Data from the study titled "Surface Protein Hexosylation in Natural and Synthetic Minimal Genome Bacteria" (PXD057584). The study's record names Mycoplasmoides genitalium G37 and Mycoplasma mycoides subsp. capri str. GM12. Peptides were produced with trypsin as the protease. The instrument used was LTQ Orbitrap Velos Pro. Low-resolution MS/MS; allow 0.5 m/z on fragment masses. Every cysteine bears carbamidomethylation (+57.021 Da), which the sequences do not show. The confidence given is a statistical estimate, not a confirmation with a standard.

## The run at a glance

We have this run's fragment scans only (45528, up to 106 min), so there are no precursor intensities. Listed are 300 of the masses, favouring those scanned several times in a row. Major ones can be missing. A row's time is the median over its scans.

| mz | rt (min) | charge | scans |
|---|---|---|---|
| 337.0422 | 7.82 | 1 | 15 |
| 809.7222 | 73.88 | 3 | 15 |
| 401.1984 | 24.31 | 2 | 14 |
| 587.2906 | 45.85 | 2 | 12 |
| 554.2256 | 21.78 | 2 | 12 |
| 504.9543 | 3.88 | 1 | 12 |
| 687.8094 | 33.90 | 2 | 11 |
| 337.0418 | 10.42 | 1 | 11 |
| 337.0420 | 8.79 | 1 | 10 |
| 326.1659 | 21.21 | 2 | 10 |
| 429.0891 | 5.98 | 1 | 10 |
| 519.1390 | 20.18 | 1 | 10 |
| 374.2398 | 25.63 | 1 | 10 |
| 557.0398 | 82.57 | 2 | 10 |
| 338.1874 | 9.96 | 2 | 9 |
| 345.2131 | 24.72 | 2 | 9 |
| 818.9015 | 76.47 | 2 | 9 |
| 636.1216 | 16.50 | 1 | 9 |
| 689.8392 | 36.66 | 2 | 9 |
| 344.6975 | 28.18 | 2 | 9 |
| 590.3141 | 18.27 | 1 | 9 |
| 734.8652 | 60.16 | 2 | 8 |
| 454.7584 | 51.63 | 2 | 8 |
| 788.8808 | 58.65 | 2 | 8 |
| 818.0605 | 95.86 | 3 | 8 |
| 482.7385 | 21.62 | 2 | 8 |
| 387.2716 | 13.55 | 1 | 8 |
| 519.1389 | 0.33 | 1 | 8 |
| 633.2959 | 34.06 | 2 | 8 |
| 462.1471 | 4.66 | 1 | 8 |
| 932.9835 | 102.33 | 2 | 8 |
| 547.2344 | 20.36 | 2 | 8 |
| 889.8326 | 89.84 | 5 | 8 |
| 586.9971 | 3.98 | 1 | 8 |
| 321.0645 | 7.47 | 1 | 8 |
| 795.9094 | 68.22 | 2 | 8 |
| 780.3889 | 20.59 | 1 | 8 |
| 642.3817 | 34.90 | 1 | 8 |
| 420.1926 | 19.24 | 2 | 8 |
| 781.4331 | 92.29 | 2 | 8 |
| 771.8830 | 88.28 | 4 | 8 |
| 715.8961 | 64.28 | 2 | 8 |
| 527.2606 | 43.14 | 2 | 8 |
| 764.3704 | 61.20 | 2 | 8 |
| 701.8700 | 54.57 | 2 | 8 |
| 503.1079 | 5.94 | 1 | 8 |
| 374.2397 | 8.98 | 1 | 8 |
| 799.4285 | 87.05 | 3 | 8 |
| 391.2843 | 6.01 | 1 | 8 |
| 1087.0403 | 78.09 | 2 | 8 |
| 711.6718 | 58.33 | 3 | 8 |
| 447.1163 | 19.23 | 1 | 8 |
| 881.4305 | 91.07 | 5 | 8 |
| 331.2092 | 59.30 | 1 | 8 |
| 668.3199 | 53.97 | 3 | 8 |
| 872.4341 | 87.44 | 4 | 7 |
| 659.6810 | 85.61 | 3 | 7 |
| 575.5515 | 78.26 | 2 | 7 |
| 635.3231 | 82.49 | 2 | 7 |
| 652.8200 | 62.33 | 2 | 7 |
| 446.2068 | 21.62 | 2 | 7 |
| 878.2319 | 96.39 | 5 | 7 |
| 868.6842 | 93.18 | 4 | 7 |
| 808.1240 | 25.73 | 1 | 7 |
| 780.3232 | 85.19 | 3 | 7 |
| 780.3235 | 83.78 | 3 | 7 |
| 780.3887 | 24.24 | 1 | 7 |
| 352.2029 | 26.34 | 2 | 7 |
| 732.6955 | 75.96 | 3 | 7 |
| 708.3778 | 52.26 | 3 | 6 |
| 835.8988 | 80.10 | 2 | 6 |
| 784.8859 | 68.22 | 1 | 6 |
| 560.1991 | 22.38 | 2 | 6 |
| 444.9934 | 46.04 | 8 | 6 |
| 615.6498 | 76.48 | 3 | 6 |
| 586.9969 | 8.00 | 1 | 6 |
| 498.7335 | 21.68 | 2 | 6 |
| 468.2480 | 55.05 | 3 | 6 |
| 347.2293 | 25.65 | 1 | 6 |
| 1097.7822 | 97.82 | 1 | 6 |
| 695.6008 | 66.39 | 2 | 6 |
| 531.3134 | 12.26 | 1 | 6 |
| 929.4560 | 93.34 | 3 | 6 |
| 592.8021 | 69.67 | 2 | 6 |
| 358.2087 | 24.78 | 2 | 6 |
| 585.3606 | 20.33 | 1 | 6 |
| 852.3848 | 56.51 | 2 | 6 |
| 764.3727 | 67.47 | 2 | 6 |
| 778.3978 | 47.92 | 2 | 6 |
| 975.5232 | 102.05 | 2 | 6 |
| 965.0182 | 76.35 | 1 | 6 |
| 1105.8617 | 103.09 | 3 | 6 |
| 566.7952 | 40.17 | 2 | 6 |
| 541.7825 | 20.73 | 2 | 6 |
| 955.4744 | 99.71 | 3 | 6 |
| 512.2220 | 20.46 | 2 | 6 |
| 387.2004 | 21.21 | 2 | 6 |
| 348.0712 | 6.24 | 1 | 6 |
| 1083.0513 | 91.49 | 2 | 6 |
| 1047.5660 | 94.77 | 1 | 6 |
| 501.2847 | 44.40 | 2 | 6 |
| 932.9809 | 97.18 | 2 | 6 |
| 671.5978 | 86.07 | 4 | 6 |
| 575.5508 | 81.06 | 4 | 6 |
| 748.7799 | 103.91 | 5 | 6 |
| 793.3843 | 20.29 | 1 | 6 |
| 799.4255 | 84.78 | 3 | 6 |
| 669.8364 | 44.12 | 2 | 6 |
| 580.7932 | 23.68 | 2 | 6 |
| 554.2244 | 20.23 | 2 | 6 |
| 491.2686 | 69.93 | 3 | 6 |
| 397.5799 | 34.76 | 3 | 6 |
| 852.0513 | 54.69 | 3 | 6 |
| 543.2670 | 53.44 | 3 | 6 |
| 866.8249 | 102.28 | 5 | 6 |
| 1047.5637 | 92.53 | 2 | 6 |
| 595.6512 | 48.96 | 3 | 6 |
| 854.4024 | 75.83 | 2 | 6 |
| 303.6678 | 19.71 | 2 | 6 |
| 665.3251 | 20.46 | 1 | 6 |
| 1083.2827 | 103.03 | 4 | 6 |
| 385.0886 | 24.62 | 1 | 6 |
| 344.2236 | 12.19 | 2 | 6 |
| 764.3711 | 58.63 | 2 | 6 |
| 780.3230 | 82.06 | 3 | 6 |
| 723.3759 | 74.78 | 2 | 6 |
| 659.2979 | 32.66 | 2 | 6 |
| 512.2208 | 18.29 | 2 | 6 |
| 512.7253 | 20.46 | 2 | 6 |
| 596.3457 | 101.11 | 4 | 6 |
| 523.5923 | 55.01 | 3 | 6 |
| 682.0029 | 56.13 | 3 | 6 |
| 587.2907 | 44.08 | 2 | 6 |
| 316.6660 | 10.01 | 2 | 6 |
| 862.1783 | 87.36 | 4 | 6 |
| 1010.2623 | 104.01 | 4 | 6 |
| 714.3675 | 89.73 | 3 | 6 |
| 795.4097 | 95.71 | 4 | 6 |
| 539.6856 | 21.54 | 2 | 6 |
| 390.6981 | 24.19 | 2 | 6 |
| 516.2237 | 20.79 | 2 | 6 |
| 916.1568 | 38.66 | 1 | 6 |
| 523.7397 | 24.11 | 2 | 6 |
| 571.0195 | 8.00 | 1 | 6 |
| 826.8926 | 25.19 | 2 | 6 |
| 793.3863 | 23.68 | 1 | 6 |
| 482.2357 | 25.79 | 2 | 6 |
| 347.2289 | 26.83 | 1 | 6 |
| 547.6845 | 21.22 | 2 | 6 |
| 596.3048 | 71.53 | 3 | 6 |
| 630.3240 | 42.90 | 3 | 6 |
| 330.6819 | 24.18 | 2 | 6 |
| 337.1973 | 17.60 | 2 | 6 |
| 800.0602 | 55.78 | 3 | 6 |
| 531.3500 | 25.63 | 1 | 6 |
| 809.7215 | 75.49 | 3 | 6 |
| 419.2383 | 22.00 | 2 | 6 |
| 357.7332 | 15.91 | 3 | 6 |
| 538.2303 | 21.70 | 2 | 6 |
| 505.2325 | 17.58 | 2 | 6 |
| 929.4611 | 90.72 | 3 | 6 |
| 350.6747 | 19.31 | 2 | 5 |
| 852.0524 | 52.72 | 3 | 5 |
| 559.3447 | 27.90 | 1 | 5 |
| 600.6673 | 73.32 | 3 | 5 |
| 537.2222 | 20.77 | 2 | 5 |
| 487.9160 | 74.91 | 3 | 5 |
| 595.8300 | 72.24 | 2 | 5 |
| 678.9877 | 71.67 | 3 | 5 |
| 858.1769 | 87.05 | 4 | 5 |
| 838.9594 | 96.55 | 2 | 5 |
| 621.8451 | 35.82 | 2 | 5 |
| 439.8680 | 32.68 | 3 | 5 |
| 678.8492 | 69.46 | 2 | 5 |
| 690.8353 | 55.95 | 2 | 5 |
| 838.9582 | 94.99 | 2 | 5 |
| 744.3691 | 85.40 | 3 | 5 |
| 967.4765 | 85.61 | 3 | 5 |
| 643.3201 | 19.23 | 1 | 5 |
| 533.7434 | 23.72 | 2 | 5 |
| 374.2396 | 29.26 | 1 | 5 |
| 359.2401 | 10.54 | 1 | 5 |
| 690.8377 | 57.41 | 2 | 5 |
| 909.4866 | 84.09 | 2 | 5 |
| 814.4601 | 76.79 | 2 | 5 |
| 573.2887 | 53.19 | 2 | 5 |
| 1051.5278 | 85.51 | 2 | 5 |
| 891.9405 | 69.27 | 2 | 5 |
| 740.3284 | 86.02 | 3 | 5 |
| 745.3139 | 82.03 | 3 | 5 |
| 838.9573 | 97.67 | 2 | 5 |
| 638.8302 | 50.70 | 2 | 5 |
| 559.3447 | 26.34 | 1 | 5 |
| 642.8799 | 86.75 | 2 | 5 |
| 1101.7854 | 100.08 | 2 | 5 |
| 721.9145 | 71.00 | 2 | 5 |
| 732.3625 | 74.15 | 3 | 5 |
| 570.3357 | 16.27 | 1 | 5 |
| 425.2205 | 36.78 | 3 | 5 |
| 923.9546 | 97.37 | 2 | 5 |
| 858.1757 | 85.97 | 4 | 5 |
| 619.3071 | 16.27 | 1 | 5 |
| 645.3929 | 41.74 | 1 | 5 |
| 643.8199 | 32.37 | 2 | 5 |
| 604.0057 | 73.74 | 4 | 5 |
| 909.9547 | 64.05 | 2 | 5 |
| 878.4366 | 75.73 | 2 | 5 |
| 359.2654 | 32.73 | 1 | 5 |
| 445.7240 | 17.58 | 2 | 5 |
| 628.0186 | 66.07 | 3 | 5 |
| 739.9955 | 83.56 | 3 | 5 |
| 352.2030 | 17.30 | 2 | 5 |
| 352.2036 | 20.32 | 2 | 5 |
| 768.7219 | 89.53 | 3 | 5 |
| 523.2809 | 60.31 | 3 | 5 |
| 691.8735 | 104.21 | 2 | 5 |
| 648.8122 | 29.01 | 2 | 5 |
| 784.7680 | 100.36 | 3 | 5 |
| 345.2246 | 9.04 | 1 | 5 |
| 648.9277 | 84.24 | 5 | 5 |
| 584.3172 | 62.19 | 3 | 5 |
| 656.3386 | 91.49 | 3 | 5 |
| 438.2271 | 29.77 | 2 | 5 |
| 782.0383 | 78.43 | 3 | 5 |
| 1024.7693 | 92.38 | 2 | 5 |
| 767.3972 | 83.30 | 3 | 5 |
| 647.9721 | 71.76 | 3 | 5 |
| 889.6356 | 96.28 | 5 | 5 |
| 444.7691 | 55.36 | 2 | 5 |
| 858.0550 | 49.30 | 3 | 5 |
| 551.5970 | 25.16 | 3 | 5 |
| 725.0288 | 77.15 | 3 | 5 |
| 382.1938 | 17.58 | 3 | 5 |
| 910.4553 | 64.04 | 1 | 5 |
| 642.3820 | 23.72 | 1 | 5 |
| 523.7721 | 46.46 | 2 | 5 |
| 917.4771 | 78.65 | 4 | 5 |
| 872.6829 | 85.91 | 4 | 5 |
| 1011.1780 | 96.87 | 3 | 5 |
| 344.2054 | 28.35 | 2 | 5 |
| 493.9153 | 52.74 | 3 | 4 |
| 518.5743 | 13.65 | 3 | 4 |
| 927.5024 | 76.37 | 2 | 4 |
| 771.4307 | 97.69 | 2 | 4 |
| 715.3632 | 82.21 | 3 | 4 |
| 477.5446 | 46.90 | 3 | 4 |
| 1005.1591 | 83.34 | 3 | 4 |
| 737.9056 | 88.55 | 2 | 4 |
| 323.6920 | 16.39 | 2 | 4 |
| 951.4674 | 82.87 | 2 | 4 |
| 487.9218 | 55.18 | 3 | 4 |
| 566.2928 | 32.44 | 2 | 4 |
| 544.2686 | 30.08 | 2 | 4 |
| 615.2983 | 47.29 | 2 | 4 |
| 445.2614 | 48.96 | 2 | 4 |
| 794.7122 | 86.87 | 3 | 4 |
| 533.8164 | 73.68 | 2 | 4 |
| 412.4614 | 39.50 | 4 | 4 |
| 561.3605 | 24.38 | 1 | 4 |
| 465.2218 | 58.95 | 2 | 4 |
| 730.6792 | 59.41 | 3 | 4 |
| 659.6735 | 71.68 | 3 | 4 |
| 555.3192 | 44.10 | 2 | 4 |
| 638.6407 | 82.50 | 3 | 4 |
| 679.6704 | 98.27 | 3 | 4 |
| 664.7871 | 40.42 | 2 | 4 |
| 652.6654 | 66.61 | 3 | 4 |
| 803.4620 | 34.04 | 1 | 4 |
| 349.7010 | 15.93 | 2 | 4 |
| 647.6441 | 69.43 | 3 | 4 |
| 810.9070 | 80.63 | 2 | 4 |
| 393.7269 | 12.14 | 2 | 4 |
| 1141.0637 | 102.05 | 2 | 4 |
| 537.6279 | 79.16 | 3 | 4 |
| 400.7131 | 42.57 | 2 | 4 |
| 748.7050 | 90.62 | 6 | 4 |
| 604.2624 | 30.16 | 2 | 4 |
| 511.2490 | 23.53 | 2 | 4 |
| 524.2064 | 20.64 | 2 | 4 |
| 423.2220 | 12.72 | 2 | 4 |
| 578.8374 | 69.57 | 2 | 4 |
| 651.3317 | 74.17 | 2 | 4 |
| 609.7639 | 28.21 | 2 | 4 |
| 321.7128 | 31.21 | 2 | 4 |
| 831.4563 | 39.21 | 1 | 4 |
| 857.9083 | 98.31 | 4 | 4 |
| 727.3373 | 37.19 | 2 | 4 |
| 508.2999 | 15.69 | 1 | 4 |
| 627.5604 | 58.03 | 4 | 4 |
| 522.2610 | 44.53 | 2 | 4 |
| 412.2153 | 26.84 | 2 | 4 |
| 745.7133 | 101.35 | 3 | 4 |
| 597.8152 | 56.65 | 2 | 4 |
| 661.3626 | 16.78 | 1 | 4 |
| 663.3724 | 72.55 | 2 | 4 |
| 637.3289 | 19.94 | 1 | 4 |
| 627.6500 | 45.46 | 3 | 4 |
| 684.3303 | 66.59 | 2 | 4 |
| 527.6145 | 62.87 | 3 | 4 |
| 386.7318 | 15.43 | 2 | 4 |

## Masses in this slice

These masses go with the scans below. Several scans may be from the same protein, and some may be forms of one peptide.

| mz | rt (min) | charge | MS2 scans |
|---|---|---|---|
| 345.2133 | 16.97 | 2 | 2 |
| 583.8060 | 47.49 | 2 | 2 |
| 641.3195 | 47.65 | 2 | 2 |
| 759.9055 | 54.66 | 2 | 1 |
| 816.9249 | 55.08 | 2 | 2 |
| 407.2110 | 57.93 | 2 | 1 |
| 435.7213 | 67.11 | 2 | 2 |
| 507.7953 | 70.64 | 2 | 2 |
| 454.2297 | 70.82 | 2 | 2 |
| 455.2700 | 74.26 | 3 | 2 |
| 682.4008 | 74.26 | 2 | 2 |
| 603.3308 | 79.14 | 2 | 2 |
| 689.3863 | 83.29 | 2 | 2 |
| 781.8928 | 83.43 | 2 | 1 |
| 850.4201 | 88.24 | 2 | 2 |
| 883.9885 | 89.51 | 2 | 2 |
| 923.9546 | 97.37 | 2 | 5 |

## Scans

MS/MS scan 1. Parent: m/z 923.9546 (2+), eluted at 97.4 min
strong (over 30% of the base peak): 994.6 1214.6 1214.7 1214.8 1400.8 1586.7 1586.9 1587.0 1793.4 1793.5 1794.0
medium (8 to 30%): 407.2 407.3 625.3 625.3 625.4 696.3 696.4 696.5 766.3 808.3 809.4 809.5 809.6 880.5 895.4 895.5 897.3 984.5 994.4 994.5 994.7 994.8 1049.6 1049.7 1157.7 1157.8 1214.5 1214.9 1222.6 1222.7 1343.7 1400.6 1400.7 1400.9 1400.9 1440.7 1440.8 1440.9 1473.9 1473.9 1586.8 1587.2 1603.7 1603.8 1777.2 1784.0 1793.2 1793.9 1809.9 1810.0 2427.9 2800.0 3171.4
Peptide call: FIGEGEGYNALAAFYPK
Estimated confidence: firm
Protein: Signal recognition particle protein (ffh, A0AAE2JTB3, Mycoplasma mycoides)
What each peak is:
mz,ion
407.2,y3+
625.3,y5+
696.4,y6+
809.4,y7+
880.5,y8+
994.6,y9+
1157.7,y10+
1214.7,y11+
1222.7,b12+
1343.7,y12+
1400.8,y13+
1440.8,b14+
1586.9,y15+
1603.7,b15+

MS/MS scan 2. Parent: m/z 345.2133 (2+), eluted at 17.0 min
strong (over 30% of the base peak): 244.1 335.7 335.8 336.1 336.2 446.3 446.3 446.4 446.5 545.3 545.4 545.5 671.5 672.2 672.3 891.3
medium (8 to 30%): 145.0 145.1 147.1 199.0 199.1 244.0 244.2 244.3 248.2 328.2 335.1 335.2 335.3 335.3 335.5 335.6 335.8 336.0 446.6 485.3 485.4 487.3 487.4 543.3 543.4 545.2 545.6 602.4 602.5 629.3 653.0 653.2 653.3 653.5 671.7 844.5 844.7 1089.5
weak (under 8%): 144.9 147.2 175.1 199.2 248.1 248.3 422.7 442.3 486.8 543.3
Peptide call: SGVVVTK
Estimated confidence: tentative
Protein: Signal recognition particle protein (ffh, A0AAE2JTB3, Mycoplasma mycoides), if the peptide is right
What each peak is:
mz,ion
145.0,b2+
147.1,y1+
244.1,b3+
248.2,y2+
336.2,p-H2O++
442.3,b5+
446.3,y4+
543.3,b6+
545.4,y5+
602.4,y6+

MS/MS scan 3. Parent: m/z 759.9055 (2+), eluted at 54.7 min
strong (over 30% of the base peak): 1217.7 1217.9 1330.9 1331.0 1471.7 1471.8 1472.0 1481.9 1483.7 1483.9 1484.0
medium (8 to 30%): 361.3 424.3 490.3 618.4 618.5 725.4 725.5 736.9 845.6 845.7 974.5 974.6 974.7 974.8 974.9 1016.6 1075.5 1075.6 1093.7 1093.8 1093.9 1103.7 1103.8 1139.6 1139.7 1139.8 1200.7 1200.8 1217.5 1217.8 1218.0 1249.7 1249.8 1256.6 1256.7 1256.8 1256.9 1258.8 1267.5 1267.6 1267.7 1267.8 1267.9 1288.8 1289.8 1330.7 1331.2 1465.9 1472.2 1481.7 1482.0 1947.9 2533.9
Peptide call: STLNEENIKETLK
Estimated confidence: good
Protein: Signal recognition particle protein (ffh, A0AAE2JTB3, Mycoplasma mycoides)
What each peak is:
mz,ion
361.3,y3+
490.3,y4+
618.4,y5+
845.6,y7+
974.7,y8+
1103.7,y9+
1200.7,y10-NH3+
1217.7,y10+
1330.9,y11+

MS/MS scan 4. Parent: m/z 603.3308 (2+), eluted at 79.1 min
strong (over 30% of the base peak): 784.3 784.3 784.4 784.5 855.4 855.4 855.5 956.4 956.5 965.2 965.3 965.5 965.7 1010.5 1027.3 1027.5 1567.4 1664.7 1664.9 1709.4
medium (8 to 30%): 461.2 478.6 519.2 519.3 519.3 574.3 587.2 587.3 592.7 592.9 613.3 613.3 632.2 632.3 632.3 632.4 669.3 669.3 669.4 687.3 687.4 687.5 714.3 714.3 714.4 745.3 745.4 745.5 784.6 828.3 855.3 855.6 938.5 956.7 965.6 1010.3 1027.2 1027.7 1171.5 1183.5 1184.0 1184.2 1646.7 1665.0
Peptide call: FDVVILDTAGR
Estimated confidence: tentative
Protein: Signal recognition particle protein (ffh, A0AAE2JTB3, Mycoplasma mycoides), if the peptide is right
What each peak is:
mz,ion
461.2,b4+
519.3,y5+
574.3,b5+
632.3,y6+
669.3,b6-H2O+
687.4,b6+
745.4,y7+
784.3,b7-H2O+
956.5,b9-H2O+

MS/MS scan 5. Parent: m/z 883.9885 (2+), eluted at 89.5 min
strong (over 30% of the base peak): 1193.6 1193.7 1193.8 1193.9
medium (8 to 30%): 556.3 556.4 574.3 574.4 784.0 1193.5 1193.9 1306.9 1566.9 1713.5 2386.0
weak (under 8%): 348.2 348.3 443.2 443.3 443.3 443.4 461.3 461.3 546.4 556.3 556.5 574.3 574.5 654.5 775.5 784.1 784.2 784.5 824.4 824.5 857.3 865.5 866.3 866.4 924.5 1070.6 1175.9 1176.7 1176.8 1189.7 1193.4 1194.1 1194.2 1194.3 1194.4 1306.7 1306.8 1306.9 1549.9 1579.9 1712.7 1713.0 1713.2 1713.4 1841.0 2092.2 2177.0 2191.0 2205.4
Peptide call: TVFLLPNSSNVYLTAK
Estimated confidence: good
Protein: DAK2 domain fusion YloV family protein (TS59_0528, A0AAE2JSV3, Mycoplasma mycoides)
What each peak is:
mz,ion
348.2,b3+
443.3,b4-H2O+
461.3,b4+
546.4,a5+
556.4,b5-H2O+
574.4,b5+
784.0,y14++
1175.9,y11-H2O+
1176.8,y11-NH3+
1193.7,y11+
1306.9,y12+
1566.9,y14+

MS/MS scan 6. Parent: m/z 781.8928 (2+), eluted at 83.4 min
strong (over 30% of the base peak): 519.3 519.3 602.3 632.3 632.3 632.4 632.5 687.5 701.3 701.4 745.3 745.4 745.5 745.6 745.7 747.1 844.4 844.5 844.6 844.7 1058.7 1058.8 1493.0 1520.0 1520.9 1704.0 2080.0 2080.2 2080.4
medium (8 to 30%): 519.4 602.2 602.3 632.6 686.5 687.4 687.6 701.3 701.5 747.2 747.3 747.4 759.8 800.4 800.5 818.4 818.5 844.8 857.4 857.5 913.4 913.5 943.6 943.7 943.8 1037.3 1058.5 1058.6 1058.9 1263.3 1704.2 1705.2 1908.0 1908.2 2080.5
Peptide call: ENNFDVVILDTAGR
Estimated confidence: good
Protein: Signal recognition particle protein (ffh, A0AAE2JTB3, Mycoplasma mycoides)
What each peak is:
mz,ion
519.3,y5+
602.3,b5-H2O+
632.4,y6+
701.3,b6-H2O+
745.5,y7+
800.4,b7-H2O+
818.5,b7+
844.6,y8+
913.4,b8-H2O+
943.7,y9+
1058.7,y10+

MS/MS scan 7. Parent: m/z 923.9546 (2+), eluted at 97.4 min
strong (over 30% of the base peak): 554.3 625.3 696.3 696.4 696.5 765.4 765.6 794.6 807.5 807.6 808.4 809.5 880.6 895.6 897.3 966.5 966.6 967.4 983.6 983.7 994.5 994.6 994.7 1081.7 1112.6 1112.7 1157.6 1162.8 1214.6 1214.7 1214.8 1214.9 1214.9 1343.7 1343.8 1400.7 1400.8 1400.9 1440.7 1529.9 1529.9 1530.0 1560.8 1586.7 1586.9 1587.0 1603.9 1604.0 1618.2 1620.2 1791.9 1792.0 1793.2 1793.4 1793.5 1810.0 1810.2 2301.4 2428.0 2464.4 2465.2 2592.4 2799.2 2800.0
The same precursor as scan 1 and at about the same time. Shared peaks include scan 1's y6+, y8+, y9+, y10+, y11+, y12+, y13+ and y15+.
Peptide call: FIGEGEGYNALAAFYPK
Estimated confidence: firm
Protein: Signal recognition particle protein (ffh, A0AAE2JTB3, Mycoplasma mycoides)
What each peak is:
mz,ion
554.3,y4+
625.3,y5+
696.4,y6+
765.4,y14++
880.6,y8+
994.6,y9+
1157.6,y10+
1214.7,y11+
1343.8,y12+
1400.9,y13+
1440.7,b14+
1530.0,y14+
1586.9,y15+
1603.9,b15+

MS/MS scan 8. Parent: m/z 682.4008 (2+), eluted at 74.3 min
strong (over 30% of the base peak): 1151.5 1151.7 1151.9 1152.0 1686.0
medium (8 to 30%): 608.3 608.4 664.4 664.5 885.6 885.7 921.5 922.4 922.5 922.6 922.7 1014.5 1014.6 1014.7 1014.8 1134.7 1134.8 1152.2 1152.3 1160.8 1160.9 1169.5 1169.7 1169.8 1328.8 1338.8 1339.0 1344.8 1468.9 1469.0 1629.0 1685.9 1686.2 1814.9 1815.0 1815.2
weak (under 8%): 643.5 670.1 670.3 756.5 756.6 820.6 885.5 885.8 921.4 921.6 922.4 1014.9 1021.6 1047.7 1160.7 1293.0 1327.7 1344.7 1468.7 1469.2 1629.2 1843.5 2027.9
Peptide call: IVHEELVNILGK
Estimated confidence: good
Protein: Signal recognition particle protein (ffh, A0AAE2JTB3, Mycoplasma mycoides)
What each peak is:
mz,ion
608.3,b5+
643.5,y6+
756.5,y7+
820.6,b7+
885.6,y8+
1014.7,y9+
1047.7,b9+
1134.7,y10-NH3+
1151.9,y10+
1160.8,b10+

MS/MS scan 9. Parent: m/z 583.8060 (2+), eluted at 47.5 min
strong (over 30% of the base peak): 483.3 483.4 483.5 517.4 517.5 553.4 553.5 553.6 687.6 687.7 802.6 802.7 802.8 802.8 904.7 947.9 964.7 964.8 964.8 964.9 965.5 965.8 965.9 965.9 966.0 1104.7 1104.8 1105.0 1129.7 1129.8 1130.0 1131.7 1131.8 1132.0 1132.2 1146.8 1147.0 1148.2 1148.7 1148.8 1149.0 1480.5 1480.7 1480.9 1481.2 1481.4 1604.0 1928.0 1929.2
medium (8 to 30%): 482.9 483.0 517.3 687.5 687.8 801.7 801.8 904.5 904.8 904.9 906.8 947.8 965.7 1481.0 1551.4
Peptide call: TTYNGIEIQK
Estimated confidence: tentative
Protein: DAK2 domain fusion YloV family protein (TS59_0528, A0AAE2JSV3, Mycoplasma mycoides), if the peptide is right
What each peak is:
mz,ion
482.9,y8++
517.4,y4+
687.7,y6+
801.7,y7+
947.8,y8-NH3+
964.8,y8+

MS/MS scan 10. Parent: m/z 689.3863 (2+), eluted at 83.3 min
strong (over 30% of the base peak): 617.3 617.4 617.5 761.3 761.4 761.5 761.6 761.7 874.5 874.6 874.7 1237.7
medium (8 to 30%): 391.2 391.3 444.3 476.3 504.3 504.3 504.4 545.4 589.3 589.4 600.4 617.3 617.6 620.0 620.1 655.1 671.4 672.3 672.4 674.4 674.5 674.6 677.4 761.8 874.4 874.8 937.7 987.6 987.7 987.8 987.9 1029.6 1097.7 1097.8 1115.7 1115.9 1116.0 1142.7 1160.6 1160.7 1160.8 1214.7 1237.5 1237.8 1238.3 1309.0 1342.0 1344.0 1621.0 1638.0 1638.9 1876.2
Peptide call: FDQLLSETLIAK
Estimated confidence: firm
Protein: Prolipoprotein (TS59_0679, A0AAE2JSY5, Mycoplasma mycoides)
What each peak is:
mz,ion
391.2,b3+
444.3,y4+
476.3,a4+
504.3,b4+
545.4,y5+
589.4,a5+
600.4,b5-NH3+
617.4,b5+
674.5,y6+
761.5,y7+
874.6,y8+
987.7,y9+
1029.6,b9-H2O+
1097.7,y10-H2O+
1115.9,y10+
1142.7,b10-H2O+
1160.7,b10+
1214.7,b11-NH3+

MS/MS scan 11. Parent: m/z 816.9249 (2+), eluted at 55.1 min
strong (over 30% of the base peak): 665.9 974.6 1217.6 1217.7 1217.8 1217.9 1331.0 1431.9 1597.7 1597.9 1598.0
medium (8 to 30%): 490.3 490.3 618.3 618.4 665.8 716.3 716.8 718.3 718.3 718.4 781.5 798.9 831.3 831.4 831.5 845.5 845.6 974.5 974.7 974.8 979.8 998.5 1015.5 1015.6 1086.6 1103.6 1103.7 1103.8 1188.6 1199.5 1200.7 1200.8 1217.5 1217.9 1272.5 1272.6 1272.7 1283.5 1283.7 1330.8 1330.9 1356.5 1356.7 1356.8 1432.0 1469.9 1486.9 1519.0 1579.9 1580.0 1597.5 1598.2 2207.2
Relative to scan 3, this peptide measures about 114.04 Da heavier. The peaks in common include scan 3's y4+, y5+, y7+, y8+, y9+, y10+ and y11+.
Peptide call: NSTLNEENIKETLK
Estimated confidence: firm
Protein: Signal recognition particle protein (ffh, A0AAE2JTB3, Mycoplasma mycoides)
What each peak is:
mz,ion
490.3,y4+
618.4,y5+
665.9,y11++
845.6,y7+
974.6,y8+
998.5,b9-NH3+
1015.5,b9+
1086.6,y9-NH3+
1103.7,y9+
1200.8,y10-NH3+
1217.8,y10+
1272.6,b11+
1331.0,y11+
1356.7,b12-NH3+
1431.9,y12+
1469.9,b13-NH3+
1486.9,b13+
1519.0,y13+

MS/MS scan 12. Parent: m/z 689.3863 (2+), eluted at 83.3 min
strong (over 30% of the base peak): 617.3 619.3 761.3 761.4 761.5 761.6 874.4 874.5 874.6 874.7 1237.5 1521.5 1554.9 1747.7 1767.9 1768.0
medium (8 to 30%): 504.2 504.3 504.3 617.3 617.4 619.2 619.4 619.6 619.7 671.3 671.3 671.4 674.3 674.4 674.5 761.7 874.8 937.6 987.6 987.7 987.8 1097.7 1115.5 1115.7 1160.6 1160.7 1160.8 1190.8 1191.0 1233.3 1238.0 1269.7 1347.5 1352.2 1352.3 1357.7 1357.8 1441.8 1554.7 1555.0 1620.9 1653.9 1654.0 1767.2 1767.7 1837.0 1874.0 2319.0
Same precursor as scan 10 and at about the same time. Recurring here: that scan's b4+, b5+, b10+, y6+, y7+, y8+, y9+ and y10+.
Peptide call: FDQLLSETLIAK
Estimated confidence: good
Protein: Prolipoprotein (TS59_0679, A0AAE2JSY5, Mycoplasma mycoides)
What each peak is:
mz,ion
504.3,b4+
617.3,b5+
674.3,y6+
761.4,y7+
874.6,y8+
987.7,y9+
1097.7,y10-H2O+
1115.7,y10+
1160.7,b10+

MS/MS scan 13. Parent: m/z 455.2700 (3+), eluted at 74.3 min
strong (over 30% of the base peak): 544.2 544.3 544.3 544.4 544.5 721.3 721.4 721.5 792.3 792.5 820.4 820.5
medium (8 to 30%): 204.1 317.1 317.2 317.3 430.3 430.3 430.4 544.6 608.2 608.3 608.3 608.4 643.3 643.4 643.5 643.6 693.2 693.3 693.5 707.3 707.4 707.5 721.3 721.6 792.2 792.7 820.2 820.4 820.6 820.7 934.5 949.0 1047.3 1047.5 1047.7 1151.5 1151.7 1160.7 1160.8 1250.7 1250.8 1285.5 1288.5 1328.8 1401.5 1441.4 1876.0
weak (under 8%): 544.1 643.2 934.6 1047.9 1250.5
Same neutral mass as scan 8, at another charge and at about the same time. Recurring here: scan 8's b5+, b7+, b9+, b10+, y6+ and y10+.
Peptide call: IVHEELVNILGK
Estimated confidence: firm
Protein: Signal recognition particle protein (ffh, A0AAE2JTB3, Mycoplasma mycoides)
What each peak is:
mz,ion
204.1,y2+
317.2,y3+
430.3,y4+
544.3,y5+
608.3,b5+
643.5,y6+
721.3,b6+
820.5,b7+
934.5,b8+
1047.7,b9+
1151.7,y10+
1160.7,b10+
1250.7,y11+

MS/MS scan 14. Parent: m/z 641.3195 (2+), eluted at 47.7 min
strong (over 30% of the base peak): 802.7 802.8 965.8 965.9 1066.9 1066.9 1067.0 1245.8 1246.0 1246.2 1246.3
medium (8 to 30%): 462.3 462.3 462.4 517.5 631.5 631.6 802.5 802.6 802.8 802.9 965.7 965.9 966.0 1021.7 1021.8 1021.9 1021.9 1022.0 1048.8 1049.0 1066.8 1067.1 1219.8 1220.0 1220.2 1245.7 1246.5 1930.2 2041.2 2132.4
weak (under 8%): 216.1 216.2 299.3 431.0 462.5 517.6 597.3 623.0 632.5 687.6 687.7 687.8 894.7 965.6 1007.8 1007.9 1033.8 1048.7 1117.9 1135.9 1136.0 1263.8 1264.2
Peptide call: NTTYN(+0.98)GIEIQK
Estimated confidence: good
Protein: DAK2 domain fusion YloV family protein (TS59_0528, A0AAE2JSV3, Mycoplasma mycoides)
What each peak is:
mz,ion
216.2,b2+
299.3,b3-H2O+
462.3,b4-H2O+
517.5,y4+
687.7,y6+
802.8,y7+
894.7,b8+
965.9,y8+
1007.9,b9+
1048.8,y9-H2O+
1067.0,y9+
1117.9,b10-H2O+
1136.0,b10+

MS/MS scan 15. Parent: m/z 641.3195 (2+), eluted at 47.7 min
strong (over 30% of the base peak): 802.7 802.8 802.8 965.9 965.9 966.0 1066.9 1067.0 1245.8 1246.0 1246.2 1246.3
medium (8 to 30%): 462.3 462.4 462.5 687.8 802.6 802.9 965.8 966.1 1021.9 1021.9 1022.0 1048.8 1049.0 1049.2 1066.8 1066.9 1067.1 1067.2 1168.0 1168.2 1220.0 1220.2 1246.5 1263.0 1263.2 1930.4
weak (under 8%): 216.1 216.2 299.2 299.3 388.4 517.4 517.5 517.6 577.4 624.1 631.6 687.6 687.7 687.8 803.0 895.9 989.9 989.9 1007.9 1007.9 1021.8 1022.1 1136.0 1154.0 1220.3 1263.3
The same precursor as scan 14 and at about the same time. Recurring here: that scan's b2+, b9+, b10+, y4+, y6+, y7+, y8+ and y9+.
Peptide call: NTTYN(+0.98)GIEIQK
Estimated confidence: good
Protein: DAK2 domain fusion YloV family protein (TS59_0528, A0AAE2JSV3, Mycoplasma mycoides)
What each peak is:
mz,ion
216.2,b2+
299.3,b3-H2O+
388.4,y3+
462.4,b4-H2O+
517.6,y4+
577.4,b5-H2O+
687.8,y6+
802.8,y7+
965.9,y8+
989.9,b9-H2O+
1007.9,b9+
1048.8,y9-H2O+
1067.0,y9+
1136.0,b10+
1168.0,y10+

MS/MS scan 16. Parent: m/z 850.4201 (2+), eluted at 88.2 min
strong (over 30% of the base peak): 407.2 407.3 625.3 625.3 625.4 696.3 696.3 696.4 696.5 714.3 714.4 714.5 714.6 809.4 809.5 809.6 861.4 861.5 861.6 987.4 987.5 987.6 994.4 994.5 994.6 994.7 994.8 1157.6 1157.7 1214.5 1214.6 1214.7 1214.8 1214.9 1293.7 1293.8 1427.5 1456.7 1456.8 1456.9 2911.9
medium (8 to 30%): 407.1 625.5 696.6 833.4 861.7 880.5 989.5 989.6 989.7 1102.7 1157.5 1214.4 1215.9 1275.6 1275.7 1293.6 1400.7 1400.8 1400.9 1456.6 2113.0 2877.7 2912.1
Relative to scan 1, this peptide measures about 147.07 Da lighter. Shared peaks include that scan's y5+, y6+, y7+, y8+, y9+, y10+, y11+ and y13+. Moved by the same mass: that scan's b14+ to 1293.8 (b13+ here), b15+ to 1456.8 (b14+ here).
Peptide call: IGEGEGYNALAAFYPK
Estimated confidence: firm
Protein: Signal recognition particle protein (ffh, A0AAE2JTB3, Mycoplasma mycoides)
What each peak is:
mz,ion
407.2,y3+
625.3,y5+
696.4,y6+
809.5,y7+
880.5,y8+
987.5,b10-NH3+
994.6,y9+
1157.6,y10+
1214.7,y11+
1275.7,b13-H2O+
1293.8,b13+
1400.8,y13+
1456.8,b14+

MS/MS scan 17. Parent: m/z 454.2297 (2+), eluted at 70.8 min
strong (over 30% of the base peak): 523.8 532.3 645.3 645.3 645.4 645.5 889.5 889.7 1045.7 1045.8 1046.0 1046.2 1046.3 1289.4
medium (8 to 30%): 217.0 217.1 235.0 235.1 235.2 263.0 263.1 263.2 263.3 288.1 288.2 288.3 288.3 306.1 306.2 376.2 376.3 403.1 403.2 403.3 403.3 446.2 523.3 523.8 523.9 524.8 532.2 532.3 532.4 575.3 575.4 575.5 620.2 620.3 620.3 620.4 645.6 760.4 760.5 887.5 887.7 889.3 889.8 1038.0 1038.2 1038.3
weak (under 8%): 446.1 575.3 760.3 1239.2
Peptide call: FDLEDLR
Estimated confidence: fair
Protein: Signal recognition particle protein (ffh, A0AAE2JTB3, Mycoplasma mycoides), if the peptide is right
What each peak is:
mz,ion
235.1,a2+
263.1,b2+
288.2,y2+
376.2,b3+
403.3,y3+
446.1,p-NH3++
532.3,y4+
620.3,b5+
645.4,y5+
760.4,y6+

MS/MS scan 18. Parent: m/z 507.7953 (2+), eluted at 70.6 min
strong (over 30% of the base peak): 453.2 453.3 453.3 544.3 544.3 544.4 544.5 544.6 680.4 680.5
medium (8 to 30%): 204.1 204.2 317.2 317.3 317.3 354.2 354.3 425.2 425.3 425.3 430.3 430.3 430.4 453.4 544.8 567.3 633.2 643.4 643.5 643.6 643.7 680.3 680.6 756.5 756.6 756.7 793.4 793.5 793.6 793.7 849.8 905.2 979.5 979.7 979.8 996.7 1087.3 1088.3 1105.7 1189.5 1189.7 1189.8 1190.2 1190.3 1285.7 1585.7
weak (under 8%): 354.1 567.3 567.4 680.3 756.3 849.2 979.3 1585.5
Against scan 13, this peptide measures about 349.21 Da lighter. Shared peaks include that scan's y2+, y3+, y4+, y5+ and y6+.
Peptide call: EELVNILGK
Estimated confidence: firm
Protein: Signal recognition particle protein (ffh, A0AAE2JTB3, Mycoplasma mycoides)
What each peak is:
mz,ion
204.2,y2+
317.3,y3+
354.2,b3-H2O+
430.3,y4+
453.3,b4-H2O+
544.4,y5+
567.3,b5-H2O+
643.5,y6+
680.4,b6-H2O+
756.5,y7+
793.5,b7-H2O+

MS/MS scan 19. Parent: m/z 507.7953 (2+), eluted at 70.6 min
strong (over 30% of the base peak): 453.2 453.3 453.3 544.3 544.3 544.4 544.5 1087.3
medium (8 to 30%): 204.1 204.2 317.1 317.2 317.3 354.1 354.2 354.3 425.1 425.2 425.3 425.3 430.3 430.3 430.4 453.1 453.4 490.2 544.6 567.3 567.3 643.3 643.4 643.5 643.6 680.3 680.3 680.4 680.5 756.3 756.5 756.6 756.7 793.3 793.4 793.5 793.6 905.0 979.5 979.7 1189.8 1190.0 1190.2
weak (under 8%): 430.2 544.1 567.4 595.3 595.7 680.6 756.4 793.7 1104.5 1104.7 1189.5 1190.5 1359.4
The same precursor as scan 18 and at about the same time. Recurring here: scan 18's y2+, y3+, y4+, y5+, y6+ and y7+.
Peptide call: EELVNILGK
Estimated confidence: firm
Protein: Signal recognition particle protein (ffh, A0AAE2JTB3, Mycoplasma mycoides)
What each peak is:
mz,ion
204.1,y2+
317.2,y3+
354.2,b3-H2O+
430.3,y4+
453.3,b4-H2O+
544.3,y5+
567.3,b5-H2O+
643.4,y6+
680.4,b6-H2O+
756.5,y7+
793.5,b7-H2O+

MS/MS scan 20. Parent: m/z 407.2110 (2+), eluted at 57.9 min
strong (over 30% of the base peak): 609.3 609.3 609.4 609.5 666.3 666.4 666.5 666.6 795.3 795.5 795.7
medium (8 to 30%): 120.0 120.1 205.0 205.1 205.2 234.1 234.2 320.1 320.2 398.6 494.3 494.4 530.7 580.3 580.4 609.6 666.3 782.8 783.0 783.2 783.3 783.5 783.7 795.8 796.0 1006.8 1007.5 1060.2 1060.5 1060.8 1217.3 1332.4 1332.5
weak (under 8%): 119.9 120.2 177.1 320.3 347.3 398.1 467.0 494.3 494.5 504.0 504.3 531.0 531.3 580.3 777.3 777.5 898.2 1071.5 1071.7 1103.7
Peptide call: FGDFLSK
Estimated confidence: fair
Protein: Signal recognition particle protein (ffh, A0AAE2JTB3, Mycoplasma mycoides), if the peptide is right
What each peak is:
mz,ion
177.1,a2+
205.1,b2+
234.1,y2+
320.2,b3+
347.3,y3+
398.6,p-H2O++
494.4,y4+
580.3,b5+
609.4,y5+
666.4,y6+

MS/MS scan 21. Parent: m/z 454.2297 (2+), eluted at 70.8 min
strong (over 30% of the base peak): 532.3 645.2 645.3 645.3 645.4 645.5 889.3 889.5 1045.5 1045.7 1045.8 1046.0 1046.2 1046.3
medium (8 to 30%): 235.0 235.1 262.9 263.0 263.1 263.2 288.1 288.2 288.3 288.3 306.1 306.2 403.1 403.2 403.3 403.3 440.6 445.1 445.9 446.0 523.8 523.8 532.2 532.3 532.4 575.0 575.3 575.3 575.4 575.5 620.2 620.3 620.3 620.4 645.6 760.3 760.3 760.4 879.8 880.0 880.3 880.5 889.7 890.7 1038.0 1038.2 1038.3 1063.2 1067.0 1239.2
Peptide call: FDLEDLR
Estimated confidence: fair
Protein: Signal recognition particle protein (ffh, A0AAE2JTB3, Mycoplasma mycoides), if the peptide is right
What each peak is:
mz,ion
235.1,a2+
263.1,b2+
288.2,y2+
403.3,y3+
445.1,p-H2O++
532.3,y4+
620.3,b5+
645.3,y5+
760.3,y6+

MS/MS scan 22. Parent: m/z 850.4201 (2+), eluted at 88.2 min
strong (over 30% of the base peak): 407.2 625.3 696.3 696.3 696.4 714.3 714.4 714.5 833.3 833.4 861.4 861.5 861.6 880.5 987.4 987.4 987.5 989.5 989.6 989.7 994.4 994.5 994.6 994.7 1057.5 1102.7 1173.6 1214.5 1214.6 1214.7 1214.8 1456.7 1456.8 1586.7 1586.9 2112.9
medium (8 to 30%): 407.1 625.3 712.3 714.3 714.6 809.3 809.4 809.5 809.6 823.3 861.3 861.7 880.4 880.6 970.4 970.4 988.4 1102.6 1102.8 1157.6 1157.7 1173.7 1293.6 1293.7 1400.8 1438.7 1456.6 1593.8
Same precursor as scan 16 and at about the same time. The peaks in common include scan 16's y5+, y6+, y7+, y8+, y9+, y10+, y11+ and y13+.
Peptide call: IGEGEGYNALAAFYPK
Estimated confidence: firm
Protein: Signal recognition particle protein (ffh, A0AAE2JTB3, Mycoplasma mycoides)
What each peak is:
mz,ion
407.2,y3+
625.3,y5+
696.3,y6+
809.5,y7+
880.5,y8+
987.4,b10-NH3+
994.5,y9+
1057.5,b11-H2O+
1157.7,y10+
1214.7,y11+
1293.6,b13+
1400.8,y13+
1438.7,b14-H2O+
1456.7,b14+
1586.9,y15+

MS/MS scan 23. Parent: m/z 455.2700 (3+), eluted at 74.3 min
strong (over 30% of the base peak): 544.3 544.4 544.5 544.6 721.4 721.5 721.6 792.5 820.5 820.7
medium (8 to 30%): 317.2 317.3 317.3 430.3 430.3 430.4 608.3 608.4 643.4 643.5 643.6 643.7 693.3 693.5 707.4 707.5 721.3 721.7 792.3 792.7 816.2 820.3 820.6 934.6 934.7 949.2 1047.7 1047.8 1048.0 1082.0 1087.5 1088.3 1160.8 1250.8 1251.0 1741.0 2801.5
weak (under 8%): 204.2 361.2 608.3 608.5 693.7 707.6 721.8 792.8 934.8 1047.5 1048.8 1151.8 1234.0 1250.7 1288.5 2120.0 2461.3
Same precursor as scan 13 and at about the same time. Shared peaks include scan 13's b10+, y2+, y3+, y4+, y5+, y6+, y10+ and y11+.
Peptide call: IVHEELVNILGK
Estimated confidence: firm
Protein: Signal recognition particle protein (ffh, A0AAE2JTB3, Mycoplasma mycoides)
What each peak is:
mz,ion
204.2,y2+
317.3,y3+
361.2,b6++
430.3,y4+
544.4,y5+
608.3,b5+
643.5,y6+
721.5,b6+
820.5,b7+
934.7,b8+
1047.8,b9+
1151.8,y10+
1160.8,b10+
1250.8,y11+

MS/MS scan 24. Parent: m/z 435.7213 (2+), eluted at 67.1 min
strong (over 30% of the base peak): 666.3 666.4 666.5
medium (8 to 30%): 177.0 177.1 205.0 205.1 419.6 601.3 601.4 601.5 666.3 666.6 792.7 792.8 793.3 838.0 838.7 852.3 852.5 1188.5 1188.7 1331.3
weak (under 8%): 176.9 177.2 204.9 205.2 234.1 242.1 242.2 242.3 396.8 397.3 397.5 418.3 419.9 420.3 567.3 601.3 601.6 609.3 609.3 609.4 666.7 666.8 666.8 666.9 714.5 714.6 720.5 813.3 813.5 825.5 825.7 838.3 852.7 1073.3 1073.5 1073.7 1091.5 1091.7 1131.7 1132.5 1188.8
Peptide call: GFGDFLSK
Estimated confidence: tentative
Protein: Signal recognition particle protein (ffh, A0AAE2JTB3, Mycoplasma mycoides), if the peptide is right
What each peak is:
mz,ion
177.1,a2+
205.1,b2+
666.4,y6+
813.3,y7+

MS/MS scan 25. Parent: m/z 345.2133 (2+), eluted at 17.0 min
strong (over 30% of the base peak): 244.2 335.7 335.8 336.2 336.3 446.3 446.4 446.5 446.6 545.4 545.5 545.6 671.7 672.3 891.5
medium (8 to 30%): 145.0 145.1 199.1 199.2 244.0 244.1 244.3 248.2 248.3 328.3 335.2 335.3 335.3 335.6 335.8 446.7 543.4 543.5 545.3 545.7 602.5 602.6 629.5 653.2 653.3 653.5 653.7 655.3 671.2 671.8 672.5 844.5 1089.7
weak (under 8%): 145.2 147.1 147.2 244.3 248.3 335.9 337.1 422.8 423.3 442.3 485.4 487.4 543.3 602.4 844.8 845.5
Peptide call: SGVVVTK
Estimated confidence: tentative
Protein: Signal recognition particle protein (ffh, A0AAE2JTB3, Mycoplasma mycoides), if the peptide is right
What each peak is:
mz,ion
145.1,b2+
147.1,y1+
244.2,b3+
248.3,y2+
336.3,p-H2O++
442.3,b5+
446.4,y4+
543.4,b6+
545.5,y5+
602.5,y6+

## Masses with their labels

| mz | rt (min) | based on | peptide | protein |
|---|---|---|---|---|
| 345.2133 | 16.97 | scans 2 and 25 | SGVVVTK (uncertain) | ffh, if the peptide is right |
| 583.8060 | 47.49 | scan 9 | TTYNGIEIQK (uncertain) | DAK2 domain fusion YloV family protein (A0AAE2JSV3), if the peptide is right |
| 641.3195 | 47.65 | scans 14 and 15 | NTTYN(+0.98)GIEIQK | DAK2 domain fusion YloV family protein (A0AAE2JSV3) |
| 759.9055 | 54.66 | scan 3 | STLNEENIKETLK | ffh |
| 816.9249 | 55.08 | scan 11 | NSTLNEENIKETLK | ffh |
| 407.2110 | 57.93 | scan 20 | FGDFLSK (uncertain) | ffh, if the peptide is right |
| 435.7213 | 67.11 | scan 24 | GFGDFLSK (uncertain) | ffh, if the peptide is right |
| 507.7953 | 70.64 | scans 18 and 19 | EELVNILGK | ffh |
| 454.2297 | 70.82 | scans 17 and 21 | FDLEDLR (uncertain) | ffh, if the peptide is right |
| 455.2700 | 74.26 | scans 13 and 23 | IVHEELVNILGK | ffh |
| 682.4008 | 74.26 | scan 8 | IVHEELVNILGK | ffh |
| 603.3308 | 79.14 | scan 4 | FDVVILDTAGR (uncertain) | ffh, if the peptide is right |
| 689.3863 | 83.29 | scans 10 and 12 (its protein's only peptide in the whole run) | FDQLLSETLIAK | Prolipoprotein (A0AAE2JSY5) (rests on one peptide) |
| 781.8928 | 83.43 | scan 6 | ENNFDVVILDTAGR | ffh |
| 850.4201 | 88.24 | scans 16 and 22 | IGEGEGYNALAAFYPK | ffh |
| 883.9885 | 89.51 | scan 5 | TVFLLPNSSNVYLTAK | DAK2 domain fusion YloV family protein (A0AAE2JSV3) |
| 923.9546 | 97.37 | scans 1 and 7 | FIGEGEGYNALAAFYPK | ffh |

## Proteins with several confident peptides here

- Scans 1, 3, 6, 7, 8, 11, 13, 16, 18, 19, 22 and 23: 7 peptides of Signal recognition particle protein (ffh, A0AAE2JTB3, Mycoplasma mycoides). These scans cover residues 21-34, 79-90, 181-194 and 272-288 of its 447 residues. Scans 2, 4, 17, 20, 21, 24 and 25 may belong here too.
- Scans 5, 14 and 15: 2 peptides of DAK2 domain fusion YloV family protein (TS59_0528, A0AAE2JSV3, Mycoplasma mycoides). These scans cover residues 380-395 and 455-465 of its 547 residues. Scan 9 may belong here too.